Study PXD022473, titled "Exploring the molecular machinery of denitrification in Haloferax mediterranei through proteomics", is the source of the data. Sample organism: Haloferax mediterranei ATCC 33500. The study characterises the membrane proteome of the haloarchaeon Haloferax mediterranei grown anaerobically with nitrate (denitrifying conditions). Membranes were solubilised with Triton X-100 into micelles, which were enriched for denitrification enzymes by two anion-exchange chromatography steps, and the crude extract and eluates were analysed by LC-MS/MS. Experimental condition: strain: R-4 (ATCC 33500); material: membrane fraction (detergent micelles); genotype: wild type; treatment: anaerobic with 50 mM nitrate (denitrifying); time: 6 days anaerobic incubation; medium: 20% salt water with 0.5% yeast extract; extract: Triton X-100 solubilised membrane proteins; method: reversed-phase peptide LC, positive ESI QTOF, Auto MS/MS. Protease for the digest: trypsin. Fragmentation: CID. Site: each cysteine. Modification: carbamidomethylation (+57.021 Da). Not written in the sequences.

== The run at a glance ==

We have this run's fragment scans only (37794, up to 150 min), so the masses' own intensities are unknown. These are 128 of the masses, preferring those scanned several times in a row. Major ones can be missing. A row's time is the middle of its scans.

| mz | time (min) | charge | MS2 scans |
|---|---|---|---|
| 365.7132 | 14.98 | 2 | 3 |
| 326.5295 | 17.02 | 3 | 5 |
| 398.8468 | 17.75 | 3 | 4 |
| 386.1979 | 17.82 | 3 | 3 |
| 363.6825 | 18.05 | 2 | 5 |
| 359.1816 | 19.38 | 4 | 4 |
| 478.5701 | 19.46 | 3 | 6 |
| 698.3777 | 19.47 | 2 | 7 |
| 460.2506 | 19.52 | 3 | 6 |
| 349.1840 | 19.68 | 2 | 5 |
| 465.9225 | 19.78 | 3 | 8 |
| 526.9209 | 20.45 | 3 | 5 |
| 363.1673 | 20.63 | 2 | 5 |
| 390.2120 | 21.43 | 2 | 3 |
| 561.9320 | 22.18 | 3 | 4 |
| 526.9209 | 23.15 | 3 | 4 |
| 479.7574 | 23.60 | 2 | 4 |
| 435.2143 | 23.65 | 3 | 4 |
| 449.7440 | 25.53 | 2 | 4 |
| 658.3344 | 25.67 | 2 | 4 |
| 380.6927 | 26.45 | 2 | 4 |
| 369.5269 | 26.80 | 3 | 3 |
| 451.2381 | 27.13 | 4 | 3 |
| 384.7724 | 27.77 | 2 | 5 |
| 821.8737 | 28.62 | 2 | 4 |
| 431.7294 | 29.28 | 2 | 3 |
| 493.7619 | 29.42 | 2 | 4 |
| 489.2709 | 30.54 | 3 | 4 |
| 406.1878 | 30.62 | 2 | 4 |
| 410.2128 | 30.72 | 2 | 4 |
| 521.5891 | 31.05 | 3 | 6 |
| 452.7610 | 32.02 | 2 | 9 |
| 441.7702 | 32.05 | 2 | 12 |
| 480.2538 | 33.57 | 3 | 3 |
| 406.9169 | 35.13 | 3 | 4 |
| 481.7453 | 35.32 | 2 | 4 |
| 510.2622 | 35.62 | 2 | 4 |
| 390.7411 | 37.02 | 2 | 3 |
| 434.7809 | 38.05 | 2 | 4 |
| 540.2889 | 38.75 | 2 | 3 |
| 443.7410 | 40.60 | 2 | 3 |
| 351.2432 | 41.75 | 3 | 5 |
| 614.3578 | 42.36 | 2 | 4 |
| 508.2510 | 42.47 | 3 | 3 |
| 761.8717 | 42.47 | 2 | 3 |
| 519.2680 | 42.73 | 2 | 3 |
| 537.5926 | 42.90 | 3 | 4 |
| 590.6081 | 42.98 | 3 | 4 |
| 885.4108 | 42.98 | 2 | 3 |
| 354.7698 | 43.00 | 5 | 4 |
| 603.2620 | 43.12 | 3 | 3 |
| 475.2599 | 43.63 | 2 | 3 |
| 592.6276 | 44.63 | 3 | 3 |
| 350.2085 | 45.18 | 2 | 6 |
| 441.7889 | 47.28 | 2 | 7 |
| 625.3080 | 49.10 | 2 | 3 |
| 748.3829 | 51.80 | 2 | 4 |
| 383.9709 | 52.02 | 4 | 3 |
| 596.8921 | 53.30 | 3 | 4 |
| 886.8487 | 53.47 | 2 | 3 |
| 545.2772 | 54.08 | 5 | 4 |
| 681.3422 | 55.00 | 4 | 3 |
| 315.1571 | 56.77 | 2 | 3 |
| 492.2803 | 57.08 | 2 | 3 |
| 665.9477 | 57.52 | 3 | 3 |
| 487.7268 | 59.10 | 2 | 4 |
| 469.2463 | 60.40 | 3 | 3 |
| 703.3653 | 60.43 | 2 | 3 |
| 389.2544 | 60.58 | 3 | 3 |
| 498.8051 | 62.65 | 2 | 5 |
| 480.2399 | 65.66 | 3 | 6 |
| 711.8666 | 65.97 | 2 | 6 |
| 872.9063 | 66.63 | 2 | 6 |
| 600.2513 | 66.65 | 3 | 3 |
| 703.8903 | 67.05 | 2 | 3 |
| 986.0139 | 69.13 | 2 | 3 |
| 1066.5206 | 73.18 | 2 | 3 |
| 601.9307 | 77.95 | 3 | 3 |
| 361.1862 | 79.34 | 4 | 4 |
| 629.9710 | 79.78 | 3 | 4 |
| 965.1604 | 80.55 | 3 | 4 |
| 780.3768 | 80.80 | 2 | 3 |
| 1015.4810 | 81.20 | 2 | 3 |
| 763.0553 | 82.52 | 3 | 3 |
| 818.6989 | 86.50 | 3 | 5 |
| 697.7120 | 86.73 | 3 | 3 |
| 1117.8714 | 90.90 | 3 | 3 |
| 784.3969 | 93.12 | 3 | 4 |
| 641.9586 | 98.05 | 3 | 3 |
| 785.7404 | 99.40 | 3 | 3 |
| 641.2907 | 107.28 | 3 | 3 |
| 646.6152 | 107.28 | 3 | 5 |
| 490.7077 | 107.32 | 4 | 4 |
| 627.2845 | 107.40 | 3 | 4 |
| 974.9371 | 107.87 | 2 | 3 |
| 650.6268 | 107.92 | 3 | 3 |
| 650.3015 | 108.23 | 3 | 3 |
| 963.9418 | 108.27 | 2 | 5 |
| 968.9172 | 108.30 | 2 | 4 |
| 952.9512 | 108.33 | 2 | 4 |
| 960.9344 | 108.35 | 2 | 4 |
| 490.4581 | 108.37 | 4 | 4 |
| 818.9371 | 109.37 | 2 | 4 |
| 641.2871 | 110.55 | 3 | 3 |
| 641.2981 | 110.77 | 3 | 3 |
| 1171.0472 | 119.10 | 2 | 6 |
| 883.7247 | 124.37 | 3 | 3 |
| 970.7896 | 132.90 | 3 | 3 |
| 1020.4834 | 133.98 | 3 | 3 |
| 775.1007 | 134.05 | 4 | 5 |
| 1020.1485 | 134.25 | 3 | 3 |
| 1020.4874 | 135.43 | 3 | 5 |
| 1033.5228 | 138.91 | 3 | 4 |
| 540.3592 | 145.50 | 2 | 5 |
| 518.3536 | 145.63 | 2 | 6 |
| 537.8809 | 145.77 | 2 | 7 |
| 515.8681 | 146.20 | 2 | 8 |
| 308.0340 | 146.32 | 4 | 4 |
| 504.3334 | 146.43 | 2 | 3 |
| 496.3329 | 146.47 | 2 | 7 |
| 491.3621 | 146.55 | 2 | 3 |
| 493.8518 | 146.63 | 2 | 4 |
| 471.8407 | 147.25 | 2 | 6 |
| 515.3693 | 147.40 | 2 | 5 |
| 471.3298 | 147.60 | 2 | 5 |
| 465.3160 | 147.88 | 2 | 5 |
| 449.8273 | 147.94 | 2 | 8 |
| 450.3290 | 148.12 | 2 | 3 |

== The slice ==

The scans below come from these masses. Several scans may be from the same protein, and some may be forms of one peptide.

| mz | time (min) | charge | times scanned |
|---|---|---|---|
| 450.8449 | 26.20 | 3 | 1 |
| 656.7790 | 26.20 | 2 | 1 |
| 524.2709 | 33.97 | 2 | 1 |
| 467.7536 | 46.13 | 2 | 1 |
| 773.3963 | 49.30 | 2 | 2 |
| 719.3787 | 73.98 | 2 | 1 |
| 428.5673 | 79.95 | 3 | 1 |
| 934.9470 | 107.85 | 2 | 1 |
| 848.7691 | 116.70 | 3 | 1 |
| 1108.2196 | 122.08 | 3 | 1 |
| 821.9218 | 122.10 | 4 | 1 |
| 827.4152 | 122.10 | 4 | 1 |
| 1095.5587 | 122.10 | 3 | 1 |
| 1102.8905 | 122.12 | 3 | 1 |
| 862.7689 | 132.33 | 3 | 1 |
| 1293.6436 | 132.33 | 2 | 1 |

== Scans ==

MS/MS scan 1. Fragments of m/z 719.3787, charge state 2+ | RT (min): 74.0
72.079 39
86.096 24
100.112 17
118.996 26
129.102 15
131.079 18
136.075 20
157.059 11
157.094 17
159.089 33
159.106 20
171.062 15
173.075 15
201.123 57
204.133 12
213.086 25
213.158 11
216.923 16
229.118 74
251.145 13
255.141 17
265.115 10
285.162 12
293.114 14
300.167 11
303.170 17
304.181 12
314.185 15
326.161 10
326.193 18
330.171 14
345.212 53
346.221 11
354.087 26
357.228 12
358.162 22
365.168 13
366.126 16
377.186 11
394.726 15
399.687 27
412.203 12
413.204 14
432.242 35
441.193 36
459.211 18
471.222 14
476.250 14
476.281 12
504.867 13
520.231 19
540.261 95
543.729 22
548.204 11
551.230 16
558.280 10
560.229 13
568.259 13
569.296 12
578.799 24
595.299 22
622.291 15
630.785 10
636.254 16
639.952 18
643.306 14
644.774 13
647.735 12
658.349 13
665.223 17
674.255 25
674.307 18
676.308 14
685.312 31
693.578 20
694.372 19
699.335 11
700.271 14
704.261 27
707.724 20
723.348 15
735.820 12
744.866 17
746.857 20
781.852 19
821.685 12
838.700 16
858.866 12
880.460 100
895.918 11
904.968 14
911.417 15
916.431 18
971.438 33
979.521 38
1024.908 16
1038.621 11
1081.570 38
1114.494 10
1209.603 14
Top candidate: DLETVWVYSPTK, 90%
From: Ornithine cyclodeaminase (ocd1, I3R8I3)
Ion assignments: immonium V 72.079, immonium L/I 86.096, y1-H2O 129.102, immonium Y 136.075, immonium W 159.089, a2 201.123, b2 229.118, a3 330.171, y3 345.212, b3 358.162, y4 432.242, b4-H2O 441.193, b4 459.211, b5-H2O 540.261, b5 558.280, y5 595.299, y6 694.372, y7 880.460, y8 979.521, y10 1209.603

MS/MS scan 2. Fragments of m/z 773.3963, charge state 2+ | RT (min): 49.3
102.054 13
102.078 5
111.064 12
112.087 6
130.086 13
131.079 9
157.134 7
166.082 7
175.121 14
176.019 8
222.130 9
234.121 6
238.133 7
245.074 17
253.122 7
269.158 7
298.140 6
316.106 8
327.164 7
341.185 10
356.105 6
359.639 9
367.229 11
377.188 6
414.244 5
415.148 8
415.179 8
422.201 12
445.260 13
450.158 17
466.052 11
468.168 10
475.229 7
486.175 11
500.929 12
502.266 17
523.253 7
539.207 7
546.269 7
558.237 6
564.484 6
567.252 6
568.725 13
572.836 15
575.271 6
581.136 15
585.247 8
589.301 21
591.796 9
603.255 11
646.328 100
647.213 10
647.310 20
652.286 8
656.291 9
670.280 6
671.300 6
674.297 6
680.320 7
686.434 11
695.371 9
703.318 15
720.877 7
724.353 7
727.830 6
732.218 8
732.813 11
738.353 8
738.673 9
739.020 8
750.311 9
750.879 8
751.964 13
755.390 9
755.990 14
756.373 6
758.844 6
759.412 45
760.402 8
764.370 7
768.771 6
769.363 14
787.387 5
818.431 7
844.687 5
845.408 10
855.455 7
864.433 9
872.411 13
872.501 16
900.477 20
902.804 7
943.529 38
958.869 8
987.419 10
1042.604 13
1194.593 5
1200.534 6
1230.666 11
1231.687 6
Top candidate: EDASTVALIGSGAQAR, 99%
From: Ornithine cyclodeaminase (ocd1, I3R8I3)
Ion assignments: a1 102.054, immonium R-NH3 112.087, y1 175.121, b2 245.074, y4 445.260, b5-H2O 486.175, y5 502.266, a6 575.271, b6-H2O 585.247, y6 589.301, b6 603.255, y7 646.328, b7-H2O 656.291, b7 674.297, y8 759.412, b8-H2O 769.363, b8 787.387, y9-NH3 855.455, y9 872.501, b9 900.477, y10 943.529, y11 1042.604, y13 1230.666

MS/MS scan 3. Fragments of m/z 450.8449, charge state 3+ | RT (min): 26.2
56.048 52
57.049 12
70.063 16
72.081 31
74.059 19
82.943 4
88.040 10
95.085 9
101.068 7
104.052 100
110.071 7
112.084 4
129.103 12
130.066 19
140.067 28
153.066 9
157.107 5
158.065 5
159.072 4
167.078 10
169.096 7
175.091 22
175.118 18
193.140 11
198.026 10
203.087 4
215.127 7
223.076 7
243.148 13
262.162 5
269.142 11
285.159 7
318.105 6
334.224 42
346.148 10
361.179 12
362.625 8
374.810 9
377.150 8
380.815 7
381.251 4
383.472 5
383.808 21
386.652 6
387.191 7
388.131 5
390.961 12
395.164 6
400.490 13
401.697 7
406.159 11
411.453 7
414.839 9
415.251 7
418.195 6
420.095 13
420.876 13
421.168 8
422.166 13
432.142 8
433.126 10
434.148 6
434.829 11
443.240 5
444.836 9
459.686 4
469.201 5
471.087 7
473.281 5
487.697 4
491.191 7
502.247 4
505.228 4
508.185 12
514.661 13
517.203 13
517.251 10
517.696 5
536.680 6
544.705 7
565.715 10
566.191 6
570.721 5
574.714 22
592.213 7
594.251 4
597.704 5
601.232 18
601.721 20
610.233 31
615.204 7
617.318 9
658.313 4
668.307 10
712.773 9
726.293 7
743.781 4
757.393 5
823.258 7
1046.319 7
Top candidate: MADDEYVQGER + a potassium ion in place of a proton (+37.956 Da) (site open), 85%
From: Phenylacetate-CoA oxygenase subunit PaaI (paaC, I3RB87)
Ion assignments: immonium V 72.081, immonium D 88.040, immonium M 104.052, y1-H2O 157.107, a2 175.091, y1 175.118, b2 203.087, y3 361.179, p-H2O 3+ 444.836, y7 2+ 459.686, y8 2+ 517.203, y9-H2O 2+ 565.715, y9 2+ 574.714, y10-H2O 2+ 601.232, y10-NH3 2+ 601.721, y10 2+ 610.233

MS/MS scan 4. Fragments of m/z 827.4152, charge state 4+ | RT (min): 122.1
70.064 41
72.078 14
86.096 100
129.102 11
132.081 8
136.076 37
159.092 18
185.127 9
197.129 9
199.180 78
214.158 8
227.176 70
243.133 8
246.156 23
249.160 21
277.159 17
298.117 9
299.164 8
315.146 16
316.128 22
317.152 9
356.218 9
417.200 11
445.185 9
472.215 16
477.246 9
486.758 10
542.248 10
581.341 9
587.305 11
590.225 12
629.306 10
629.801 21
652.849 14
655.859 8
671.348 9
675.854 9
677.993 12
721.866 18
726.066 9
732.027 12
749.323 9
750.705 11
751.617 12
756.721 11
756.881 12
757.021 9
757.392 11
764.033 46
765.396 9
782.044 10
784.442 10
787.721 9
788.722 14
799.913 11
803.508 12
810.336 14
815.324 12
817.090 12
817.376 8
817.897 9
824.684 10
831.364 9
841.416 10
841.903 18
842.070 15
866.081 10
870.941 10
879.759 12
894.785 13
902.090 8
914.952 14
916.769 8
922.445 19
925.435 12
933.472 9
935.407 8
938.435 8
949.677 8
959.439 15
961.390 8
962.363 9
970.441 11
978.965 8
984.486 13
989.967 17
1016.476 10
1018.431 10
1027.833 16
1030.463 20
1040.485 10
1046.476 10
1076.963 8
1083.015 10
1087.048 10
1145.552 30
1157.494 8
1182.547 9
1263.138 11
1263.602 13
Top candidate: LIEWQIYAPTLESDLALANIAQDEFGHAR plus a sodium ion in place of a proton (+21.982 Da), site not determined, 90%
From: Phenylacetate-CoA oxygenase subunit PaaI (paaC, I3RB87)
Ion assignments: immonium P 70.064, immonium L/I 86.096, immonium Y 136.076, immonium W 159.092, int(LA) 185.127, a2 199.180, b2 227.176, int(IE) 243.133, y2 246.156, int(EW-H2O) 298.117, int(WQ) 315.146, int(EW) 316.128, b3 356.218, y5 587.305, y11 2+ 629.306, y14 2+ 756.881, y21 3+ 764.033, y22 3+ 787.721, y7 831.364, y23 3+ 842.070, y24 3+ 879.759, y25 3+ 922.445, y17 2+ 925.435, y8 959.439, y26 3+ 984.486, y18 2+ 989.967, y9 1030.463, y21 2+ 1145.552

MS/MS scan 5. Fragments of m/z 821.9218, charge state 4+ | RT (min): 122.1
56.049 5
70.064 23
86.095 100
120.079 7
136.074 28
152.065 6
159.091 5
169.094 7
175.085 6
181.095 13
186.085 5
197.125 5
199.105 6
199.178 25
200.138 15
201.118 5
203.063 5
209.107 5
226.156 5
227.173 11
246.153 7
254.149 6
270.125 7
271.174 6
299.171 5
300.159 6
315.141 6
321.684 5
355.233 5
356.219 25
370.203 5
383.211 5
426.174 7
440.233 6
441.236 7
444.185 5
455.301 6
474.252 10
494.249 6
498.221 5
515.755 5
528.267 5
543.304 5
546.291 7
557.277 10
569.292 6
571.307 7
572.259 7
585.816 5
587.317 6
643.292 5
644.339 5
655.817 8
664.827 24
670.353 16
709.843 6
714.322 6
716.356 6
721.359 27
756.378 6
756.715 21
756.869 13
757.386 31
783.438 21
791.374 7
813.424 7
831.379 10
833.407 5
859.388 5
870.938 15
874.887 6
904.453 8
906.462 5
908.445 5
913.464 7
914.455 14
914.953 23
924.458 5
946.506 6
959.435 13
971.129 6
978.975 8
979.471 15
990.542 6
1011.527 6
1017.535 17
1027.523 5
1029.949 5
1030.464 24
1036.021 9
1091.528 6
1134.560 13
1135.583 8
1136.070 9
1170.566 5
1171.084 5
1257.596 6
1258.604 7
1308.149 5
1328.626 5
Against scan 4, the neutral mass is about 21.97 Da lighter. The peaks in common include that scan's b2, b3, y2, y7, y8, y9 and y14 2+. Shifted by that mass, divided by the ion's charge: scan 4's y17 2+ to 914.455, y18 2+ to 978.975, y21 2+ to 1134.560, y21 3+ to 756.715.
Top candidate: LIEWQIYAPTLESDLALANIAQDEFGHAR, 99%
From: Phenylacetate-CoA oxygenase subunit PaaI (paaC, I3RB87)
Ion assignments: immonium P 70.064, immonium L/I 86.095, immonium F 120.079, immonium Y 136.074, immonium W 159.091, int(PT-H2O) 181.095, int(AN) 186.085, int(PT) 199.105, a2 199.178, b2 227.173, y2 246.153, int(LAN) 299.171, b3 356.219, y3 383.211, int(EWQ-H2O) 426.174, y4 440.233, int(PTLE) 441.236, int(EWQ) 444.185, int(PTLES) 528.267, int(PTLESD) 643.292, y12-H2O 2+ 655.817, y12 2+ 664.827, b5 670.353, y6 716.356, y13 2+ 721.359, y21 3+ 756.715, y14 2+ 756.869, b6 783.438, y15 2+ 813.424, y7 831.379, y16 2+ 870.938, y17 2+ 914.455, y17 2+ M+1 914.953, b7 946.506, y8 959.435, y18 2+ 978.975, y18 2+ M+1 979.471, b8 1017.535, y9 1030.464, y21 2+ 1134.560, y11 1257.596, y11 M+1 1258.604, y24 2+ 1308.149, y12 1328.626

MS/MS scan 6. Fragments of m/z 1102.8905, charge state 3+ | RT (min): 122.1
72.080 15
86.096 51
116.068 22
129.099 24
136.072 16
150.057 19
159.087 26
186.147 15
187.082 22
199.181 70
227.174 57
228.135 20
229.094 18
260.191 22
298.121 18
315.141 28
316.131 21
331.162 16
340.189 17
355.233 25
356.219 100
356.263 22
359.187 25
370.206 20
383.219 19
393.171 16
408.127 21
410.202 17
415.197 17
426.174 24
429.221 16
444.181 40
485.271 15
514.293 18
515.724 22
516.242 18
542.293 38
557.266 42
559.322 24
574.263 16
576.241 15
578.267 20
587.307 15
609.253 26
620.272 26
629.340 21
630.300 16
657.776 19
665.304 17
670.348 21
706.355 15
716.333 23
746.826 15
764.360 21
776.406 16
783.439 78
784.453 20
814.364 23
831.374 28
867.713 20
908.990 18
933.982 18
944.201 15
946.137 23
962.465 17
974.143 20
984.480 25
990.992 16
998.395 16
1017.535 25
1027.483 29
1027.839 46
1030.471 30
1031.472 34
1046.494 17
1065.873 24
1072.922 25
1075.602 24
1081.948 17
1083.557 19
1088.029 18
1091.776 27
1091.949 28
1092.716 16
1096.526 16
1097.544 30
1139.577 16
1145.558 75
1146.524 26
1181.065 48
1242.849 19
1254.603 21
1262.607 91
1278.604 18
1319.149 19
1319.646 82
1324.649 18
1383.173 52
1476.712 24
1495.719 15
Top candidate: LIEWQIYAPTLESDLALANIAQDEFGHAR plus a sodium ion in place of a proton (+21.982 Da), site not determined, 40%
From: Phenylacetate-CoA oxygenase subunit PaaI (paaC, I3RB87), if the peptide is right
Ion assignments: immonium L/I 86.096, a2 199.181, b2 227.174, b3 356.219, int(ALAN) 370.206, y3 383.219, b4 542.293, y5 587.307, b5 670.348, y6 716.333, b6 783.439, y7 831.374, y26 3+ 984.480, b8 1017.535, y9 1030.471, y9 M+1 1031.472, y19 2+ 1046.494, y20-H2O 2+ 1088.029, y21 2+ 1145.558, y22 2+ 1181.065, y23 2+ 1262.607, y24 2+ 1319.149, y25 2+ 1383.173, y14-NH3 1495.719

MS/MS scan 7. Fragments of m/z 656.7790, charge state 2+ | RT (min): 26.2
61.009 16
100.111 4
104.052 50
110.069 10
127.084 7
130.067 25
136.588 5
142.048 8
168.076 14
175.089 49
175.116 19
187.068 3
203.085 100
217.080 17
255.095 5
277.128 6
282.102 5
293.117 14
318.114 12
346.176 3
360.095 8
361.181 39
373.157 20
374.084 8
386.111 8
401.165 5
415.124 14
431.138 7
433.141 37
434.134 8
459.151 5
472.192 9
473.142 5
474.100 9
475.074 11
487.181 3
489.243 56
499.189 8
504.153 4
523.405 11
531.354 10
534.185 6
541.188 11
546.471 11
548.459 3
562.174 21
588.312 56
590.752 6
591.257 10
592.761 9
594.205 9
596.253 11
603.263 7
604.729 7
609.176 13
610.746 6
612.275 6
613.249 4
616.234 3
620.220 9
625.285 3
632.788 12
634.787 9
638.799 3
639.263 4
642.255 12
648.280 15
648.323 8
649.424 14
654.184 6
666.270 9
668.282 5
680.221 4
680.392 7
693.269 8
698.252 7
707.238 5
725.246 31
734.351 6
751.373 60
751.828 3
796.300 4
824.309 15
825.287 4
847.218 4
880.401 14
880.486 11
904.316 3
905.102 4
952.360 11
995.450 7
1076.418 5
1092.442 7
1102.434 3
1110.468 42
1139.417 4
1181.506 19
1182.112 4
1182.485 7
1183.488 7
Against scan 3, the neutral mass is about 37.97 Da lighter. Recurring here: that scan's b2, y1 and y3. Shifted by that mass, divided by the ion's charge: scan 3's y10 2+ to 591.257.
Top candidate: MADDEYVQGER, 99%
From: Phenylacetate-CoA oxygenase subunit PaaI (paaC, I3RB87)
Ion assignments: immonium M 104.052, a2 175.089, y1 175.116, b2 203.085, b3 318.114, y3 361.181, b4-H2O 415.124, int(ADDE) 431.138, b4 433.141, y4 489.243, a5 534.185, b5 562.174, y5 588.312, y10 2+ 591.257, b6-H2O 707.238, b6 725.246, y6-NH3 734.351, y6 751.373, b7 824.309, y7 880.401, b8 952.360, y8 995.450, y9-H2O 1092.442, y9 1110.468, y10 1181.506

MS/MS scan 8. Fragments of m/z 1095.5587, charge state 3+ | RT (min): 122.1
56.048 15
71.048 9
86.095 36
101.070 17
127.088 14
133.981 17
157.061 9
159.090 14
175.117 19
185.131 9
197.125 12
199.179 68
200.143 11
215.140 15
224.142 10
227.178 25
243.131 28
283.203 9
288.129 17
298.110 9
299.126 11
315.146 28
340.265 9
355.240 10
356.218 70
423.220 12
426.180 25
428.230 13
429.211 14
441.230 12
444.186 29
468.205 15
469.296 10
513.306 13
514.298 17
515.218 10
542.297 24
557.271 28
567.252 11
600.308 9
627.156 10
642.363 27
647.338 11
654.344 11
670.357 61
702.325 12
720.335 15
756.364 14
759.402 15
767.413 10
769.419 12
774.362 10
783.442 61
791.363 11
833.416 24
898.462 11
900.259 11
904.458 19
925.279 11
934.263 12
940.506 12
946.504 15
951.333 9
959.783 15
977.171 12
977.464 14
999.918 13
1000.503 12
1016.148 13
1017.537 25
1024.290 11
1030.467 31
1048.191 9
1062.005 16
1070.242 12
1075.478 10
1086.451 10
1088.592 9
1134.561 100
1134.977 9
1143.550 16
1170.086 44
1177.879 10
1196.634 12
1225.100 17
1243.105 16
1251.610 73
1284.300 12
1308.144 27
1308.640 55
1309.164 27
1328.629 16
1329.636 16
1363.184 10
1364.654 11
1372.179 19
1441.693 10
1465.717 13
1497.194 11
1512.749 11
The same neutral mass as scan 5, at another charge and at about the same time. Shared peaks include that scan's b5, b6, b7, b8, y9, y12, y21 2+ and y24 2+.
Top candidate: LIEWQIYAPTLESDLALANIAQDEFGHAR, 90%
From: Phenylacetate-CoA oxygenase subunit PaaI (paaC, I3RB87)
Ion assignments: immonium L/I 86.095, immonium Q 101.070, immonium W 159.090, y1 175.117, a2 199.179, int(TL) 215.140, b2 227.178, int(IE) 243.131, int(WQ) 315.146, b3 356.218, int(WQI) 428.230, int(IEW) 429.211, int(PTLE) 441.230, int(EWQ) 444.186, a4 514.298, b4 542.297, int(IEWQ) 557.271, a5 642.363, b5 670.357, b6 783.442, b7 946.504, b8-NH3 1000.503, b8 1017.537, y9 1030.467, y21 2+ 1134.561, y10 1143.550, y22 2+ 1170.086, y23-NH3 2+ 1243.105, y23 2+ 1251.610, y24 2+ 1308.144, y24 2+ M+1 1308.640, y12 1328.629, y12 M+1 1329.636, y25-H2O 2+ 1363.184, y25 2+ 1372.179, y13 1441.693, y14 1512.749

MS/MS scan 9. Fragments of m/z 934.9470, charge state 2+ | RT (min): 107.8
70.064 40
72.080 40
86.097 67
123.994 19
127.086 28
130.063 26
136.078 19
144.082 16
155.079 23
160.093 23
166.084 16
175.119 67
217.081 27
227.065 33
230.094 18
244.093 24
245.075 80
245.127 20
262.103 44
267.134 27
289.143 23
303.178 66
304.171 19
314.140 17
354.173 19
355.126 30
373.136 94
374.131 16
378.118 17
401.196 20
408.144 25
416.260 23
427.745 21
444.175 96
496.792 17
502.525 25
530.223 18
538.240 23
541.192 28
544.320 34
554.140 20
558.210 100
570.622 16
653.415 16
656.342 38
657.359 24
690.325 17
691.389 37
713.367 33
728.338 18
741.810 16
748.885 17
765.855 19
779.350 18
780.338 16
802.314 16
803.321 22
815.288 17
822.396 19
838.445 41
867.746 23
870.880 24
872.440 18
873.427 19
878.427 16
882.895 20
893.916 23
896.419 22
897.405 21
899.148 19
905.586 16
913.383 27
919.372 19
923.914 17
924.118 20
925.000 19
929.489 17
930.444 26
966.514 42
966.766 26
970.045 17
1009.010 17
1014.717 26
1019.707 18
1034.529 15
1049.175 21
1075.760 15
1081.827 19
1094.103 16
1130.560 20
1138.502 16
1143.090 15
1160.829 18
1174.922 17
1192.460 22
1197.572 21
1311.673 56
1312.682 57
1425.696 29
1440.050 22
Top candidate: no reliable match

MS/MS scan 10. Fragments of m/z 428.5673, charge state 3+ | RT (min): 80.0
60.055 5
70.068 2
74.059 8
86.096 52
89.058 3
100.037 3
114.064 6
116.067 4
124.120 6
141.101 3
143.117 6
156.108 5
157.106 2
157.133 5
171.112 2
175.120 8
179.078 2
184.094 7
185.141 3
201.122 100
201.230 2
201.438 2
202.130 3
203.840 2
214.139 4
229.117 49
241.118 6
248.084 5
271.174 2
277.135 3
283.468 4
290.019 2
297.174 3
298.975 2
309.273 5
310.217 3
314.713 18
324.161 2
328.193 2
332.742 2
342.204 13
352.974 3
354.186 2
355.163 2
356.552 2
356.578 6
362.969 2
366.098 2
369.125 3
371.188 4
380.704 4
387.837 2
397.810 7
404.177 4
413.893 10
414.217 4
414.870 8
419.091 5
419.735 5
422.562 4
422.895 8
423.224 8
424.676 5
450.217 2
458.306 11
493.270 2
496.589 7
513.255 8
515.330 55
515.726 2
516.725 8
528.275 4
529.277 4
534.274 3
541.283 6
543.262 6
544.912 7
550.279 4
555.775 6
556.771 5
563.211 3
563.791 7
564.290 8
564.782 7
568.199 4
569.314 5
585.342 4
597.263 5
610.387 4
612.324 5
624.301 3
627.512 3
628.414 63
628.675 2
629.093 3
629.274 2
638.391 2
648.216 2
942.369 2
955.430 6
Top candidate: no reliable match

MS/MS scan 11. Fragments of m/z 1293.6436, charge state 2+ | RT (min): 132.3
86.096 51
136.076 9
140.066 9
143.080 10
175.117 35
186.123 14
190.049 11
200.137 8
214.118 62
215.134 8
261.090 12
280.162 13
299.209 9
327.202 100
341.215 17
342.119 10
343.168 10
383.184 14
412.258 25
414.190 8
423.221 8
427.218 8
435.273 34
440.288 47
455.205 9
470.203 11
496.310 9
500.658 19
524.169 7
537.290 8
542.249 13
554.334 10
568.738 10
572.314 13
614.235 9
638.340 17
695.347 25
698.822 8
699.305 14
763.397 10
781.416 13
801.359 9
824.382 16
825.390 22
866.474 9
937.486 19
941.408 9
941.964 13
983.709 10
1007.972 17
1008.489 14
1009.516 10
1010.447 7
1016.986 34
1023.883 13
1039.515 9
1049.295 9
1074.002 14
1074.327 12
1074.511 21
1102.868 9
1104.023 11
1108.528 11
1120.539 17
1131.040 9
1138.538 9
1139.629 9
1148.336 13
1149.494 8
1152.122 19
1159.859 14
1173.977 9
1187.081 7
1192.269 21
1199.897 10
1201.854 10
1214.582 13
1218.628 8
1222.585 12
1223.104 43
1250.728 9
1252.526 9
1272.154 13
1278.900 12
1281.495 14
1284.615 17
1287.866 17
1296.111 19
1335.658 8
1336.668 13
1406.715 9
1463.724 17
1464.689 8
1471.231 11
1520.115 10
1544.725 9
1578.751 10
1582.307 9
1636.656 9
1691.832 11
Top candidate: (carb)-VALLNPEDLDGAQQAAIEEMLFR, 90%
From: Phenylacetate-CoA oxygenase subunit PaaI (paaC, I3RB87)
Ion assignments: immonium L/I 86.096, b1 143.080, y1 175.117, a2 186.123, b2 214.118, a3 299.209, b3 327.202, int(LLN) 341.215, y3 435.273, b4 440.288, b5 554.334, y5 695.347, b7-NH3 763.397, y6 824.382, y7 937.486, y18-H2O 2+ 1007.972, y18-NH3 2+ 1008.489, y18 2+ 1016.986, y19 2+ 1074.002, y19 2+ M+1 1074.511, y21 2+ 1187.081, y11 1335.658, y11 M+1 1336.668, y12 1406.715, y13 1463.724, b15 1578.751, y15 1691.832

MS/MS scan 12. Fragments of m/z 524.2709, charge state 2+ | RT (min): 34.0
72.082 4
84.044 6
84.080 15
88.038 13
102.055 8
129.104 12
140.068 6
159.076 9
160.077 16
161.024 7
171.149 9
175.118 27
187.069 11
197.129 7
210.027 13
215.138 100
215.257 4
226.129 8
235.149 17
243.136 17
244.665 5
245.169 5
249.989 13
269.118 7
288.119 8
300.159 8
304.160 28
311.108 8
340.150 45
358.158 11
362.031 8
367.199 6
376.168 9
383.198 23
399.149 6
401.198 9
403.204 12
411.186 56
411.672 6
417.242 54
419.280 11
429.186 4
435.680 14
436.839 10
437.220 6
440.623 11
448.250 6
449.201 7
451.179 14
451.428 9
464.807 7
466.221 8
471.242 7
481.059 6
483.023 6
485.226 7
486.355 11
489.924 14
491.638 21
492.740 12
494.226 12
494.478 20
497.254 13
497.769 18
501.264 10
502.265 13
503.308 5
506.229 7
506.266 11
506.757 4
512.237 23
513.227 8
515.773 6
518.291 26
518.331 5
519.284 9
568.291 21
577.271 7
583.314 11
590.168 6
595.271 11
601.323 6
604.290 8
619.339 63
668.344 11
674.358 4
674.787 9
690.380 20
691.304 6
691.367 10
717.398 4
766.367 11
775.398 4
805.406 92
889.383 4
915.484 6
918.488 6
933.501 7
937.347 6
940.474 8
Top candidate: ELDATTIER, 99%
From: Ornithine cyclodeaminase (ocd1, I3R8I3)
Ion assignments: immonium E-H2O 84.044, immonium D 88.038, a1 102.055, int(DA-CO) 159.076, y1 175.118, int(DA) 187.069, a2 215.138, b2 243.136, int(DAT) 288.119, y2 304.160, b3-H2O 340.150, b3 358.158, int(LDAT) 401.198, y7 2+ 403.204, b4-H2O 411.186, y3 417.242, y4-NH3 501.264, b5-H2O 512.237, y4 518.291, y5-H2O 601.323, y5 619.339, y6 690.380, y7 805.406, y8 918.488

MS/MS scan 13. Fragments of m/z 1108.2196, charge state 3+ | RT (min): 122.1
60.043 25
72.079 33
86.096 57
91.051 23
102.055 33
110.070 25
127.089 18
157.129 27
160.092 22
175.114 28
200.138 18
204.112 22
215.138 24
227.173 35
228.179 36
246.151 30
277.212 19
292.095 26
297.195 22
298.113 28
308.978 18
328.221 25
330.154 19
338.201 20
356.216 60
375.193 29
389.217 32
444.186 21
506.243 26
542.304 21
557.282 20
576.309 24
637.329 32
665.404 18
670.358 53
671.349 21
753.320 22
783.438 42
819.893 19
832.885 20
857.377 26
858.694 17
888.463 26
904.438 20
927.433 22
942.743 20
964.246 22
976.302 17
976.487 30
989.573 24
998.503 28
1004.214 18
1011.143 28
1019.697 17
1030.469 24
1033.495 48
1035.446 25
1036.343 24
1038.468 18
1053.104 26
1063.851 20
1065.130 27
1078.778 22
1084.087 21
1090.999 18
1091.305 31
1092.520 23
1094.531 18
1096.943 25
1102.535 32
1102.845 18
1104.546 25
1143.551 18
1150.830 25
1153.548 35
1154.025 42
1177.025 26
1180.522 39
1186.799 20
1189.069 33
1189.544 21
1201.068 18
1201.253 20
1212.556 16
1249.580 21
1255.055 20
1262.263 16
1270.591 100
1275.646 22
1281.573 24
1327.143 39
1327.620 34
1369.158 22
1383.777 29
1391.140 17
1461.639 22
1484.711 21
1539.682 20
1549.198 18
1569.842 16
Top candidate: LIEWQIYAPTLESDLALANIAQDEFGHAR, carrying a calcium ion in place of two protons (+37.947 Da) at an undetermined site, 40%
From: Phenylacetate-CoA oxygenase subunit PaaI (paaC, I3RB87), if the peptide is right
Ion assignments: immonium S 60.043, immonium L/I 86.096, immonium E 102.055, immonium H 110.070, b2 227.173, y2 246.151, a3 328.221, b3-H2O 338.201, b3 356.216, int(EWQ) 444.186, b4 542.304, b5 670.358, b6 783.438, y9 1030.469, p-NH3 3+ 1102.535, y10 1143.551, y21 2+ 1153.548, y22-NH3 2+ 1180.522, y22 2+ 1189.069, y23 2+ 1270.591, y24 2+ 1327.143, y25 2+ 1391.140

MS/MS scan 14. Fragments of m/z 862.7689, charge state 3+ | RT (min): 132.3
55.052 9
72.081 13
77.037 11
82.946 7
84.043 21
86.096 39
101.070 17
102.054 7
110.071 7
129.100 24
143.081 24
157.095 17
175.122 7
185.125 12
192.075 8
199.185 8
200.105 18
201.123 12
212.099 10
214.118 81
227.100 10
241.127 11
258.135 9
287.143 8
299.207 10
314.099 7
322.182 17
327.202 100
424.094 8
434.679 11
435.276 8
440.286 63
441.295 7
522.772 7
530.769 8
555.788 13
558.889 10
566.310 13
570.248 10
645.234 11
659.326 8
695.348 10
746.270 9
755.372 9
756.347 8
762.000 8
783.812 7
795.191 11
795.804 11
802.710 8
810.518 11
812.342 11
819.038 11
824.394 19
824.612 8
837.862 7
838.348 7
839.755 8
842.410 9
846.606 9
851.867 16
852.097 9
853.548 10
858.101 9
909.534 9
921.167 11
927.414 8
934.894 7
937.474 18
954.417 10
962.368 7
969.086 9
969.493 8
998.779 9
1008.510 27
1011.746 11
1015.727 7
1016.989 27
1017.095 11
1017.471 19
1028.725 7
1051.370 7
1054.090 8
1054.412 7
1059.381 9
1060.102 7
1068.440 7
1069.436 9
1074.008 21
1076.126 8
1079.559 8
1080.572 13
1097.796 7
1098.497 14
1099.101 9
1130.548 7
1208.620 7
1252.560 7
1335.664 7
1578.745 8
Same neutral mass as scan 11, in a different charge state and at about the same time. Recurring here: that scan's y1, y3, y5, y6, y7, y11, y18 2+ and y19 2+.
Top candidate: (carb)-VALLNPEDLDGAQQAAIEEMLFR, 90%
From: Phenylacetate-CoA oxygenase subunit PaaI (paaC, I3RB87)
Ion assignments: immonium V 72.081, immonium E-H2O 84.043, immonium L/I 86.096, immonium Q 101.070, immonium E 102.054, b1 143.081, y1 175.122, b2 214.118, int(PE) 227.100, a3 299.207, y2 322.182, b3 327.202, y3 435.276, b4 440.286, y4 566.310, y11-H2O 2+ 659.326, y5 695.348, y6 824.394, y7 937.474, y8 1008.510, y18 2+ 1016.989, y19 2+ 1074.008, y9 1079.559, y20 2+ 1130.548, y11 1335.664, b15 1578.745

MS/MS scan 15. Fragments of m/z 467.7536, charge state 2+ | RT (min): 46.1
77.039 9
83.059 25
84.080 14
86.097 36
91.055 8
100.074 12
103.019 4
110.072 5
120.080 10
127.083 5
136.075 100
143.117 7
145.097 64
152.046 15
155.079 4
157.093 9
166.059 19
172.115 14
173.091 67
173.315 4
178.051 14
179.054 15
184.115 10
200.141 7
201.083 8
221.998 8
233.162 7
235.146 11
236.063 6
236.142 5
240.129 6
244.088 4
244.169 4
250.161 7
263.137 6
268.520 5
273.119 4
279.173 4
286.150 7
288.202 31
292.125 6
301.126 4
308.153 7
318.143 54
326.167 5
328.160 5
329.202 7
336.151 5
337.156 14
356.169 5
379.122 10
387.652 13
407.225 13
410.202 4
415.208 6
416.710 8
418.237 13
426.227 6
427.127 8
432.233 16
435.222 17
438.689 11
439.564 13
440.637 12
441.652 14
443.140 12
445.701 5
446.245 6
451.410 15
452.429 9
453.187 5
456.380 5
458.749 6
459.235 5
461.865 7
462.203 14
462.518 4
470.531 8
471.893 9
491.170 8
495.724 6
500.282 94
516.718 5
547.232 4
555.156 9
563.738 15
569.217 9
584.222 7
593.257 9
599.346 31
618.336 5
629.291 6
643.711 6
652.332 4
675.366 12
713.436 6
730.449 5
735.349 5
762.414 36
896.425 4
Top candidate: ATYVPDLR, 98%
From: Ornithine cyclodeaminase (ocd1, I3R8I3)
Ion assignments: immonium L/I 86.097, immonium Y 136.075, a2 145.097, b2-H2O 155.079, b2 173.091, int(YV) 263.137, y2 288.202, b3-H2O 318.143, int(PDL) 326.167, b3 336.151, a4 407.225, y7 2+ 432.233, b4 435.222, p-H2O 2+ 458.749, p-NH3 2+ 459.235, y4 500.282, y5 599.346, b6-H2O 629.291, y6 762.414

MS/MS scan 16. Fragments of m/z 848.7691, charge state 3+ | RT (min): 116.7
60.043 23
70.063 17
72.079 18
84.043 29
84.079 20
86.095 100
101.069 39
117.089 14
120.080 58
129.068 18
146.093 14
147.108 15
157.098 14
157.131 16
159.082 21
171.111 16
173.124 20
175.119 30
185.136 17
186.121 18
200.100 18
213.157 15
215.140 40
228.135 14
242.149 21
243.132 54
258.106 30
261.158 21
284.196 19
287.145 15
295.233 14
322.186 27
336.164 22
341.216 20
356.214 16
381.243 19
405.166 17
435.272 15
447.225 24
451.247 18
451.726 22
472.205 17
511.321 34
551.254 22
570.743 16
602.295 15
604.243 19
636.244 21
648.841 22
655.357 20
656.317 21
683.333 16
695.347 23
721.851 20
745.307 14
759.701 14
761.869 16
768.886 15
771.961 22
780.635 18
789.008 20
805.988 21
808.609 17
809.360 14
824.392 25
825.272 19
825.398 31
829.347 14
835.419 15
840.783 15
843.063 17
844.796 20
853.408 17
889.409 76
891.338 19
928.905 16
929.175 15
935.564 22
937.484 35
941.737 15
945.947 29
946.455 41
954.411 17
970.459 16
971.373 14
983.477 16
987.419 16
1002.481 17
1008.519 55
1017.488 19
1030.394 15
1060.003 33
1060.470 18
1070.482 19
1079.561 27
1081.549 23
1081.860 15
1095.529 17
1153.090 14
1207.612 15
Top candidate: VALLNPEDLDGAQQAAIEEMLFR at M+1, 95%
From: Phenylacetate-CoA oxygenase subunit PaaI (paaC, I3RB87)
Ion assignments: immonium P 70.063, immonium V 72.079, immonium L/I 86.095, immonium F 120.080, b2 171.111, y1 175.119, b3 284.196, y2 322.186, int(LLN) 341.216, y3 435.272, b5 511.321, y5 695.347, y6 824.392, y6 M+1 825.398, b8-NH3 835.419, y7 937.484, y8 1008.519, y9 1079.561, y10 1207.612

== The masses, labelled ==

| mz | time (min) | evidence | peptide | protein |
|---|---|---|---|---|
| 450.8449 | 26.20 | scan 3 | MADDEYVQGER with a potassium ion in place of a proton (+37.956 Da); the site is not settled | paaC |
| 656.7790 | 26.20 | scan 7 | MADDEYVQGER | paaC |
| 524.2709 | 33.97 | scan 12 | ELDATTIER | ocd1 |
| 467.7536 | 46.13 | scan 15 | ATYVPDLR | ocd1 |
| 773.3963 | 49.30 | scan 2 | EDASTVALIGSGAQAR | ocd1 |
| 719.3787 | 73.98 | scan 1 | DLETVWVYSPTK | ocd1 |
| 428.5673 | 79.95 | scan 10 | not assigned | - |
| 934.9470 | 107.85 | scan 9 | not assigned | - |
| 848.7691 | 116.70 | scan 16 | VALLNPEDLDGAQQAAIEEMLFR at M+1 | paaC |
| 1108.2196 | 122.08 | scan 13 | LIEWQIYAPTLESDLALANIAQDEFGHAR + a calcium ion in place of two protons (+37.947 Da) (site open) (only a guess) | paaC, if the peptide is right |
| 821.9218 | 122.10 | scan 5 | LIEWQIYAPTLESDLALANIAQDEFGHAR | paaC |
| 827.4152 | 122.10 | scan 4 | LIEWQIYAPTLESDLALANIAQDEFGHAR with a sodium ion in place of a proton (+21.982 Da) (unlocalised) | paaC |
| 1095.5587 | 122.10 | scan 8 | LIEWQIYAPTLESDLALANIAQDEFGHAR | paaC |
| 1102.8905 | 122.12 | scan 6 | LIEWQIYAPTLESDLALANIAQDEFGHAR + a sodium ion in place of a proton (+21.982 Da) (site open) (only a guess) | paaC, if the peptide is right |
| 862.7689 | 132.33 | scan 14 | (carb)-VALLNPEDLDGAQQAAIEEMLFR | paaC |
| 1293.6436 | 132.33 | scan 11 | (carb)-VALLNPEDLDGAQQAAIEEMLFR | paaC |

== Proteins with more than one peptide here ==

- Scans 1, 2, 12 and 15: 4 peptides of Ornithine cyclodeaminase (ocd1, I3R8I3). These scans cover residues 122-137, 148-159 and 227-243 of its 332 residues.
- Scans 3, 4, 5, 7, 8, 11, 14 and 16: 3 peptides of Phenylacetate-CoA oxygenase subunit PaaI (paaC, I3RB87). These scans cover residues 2-64 of its 272 residues. Scans 6 and 13 may belong here too.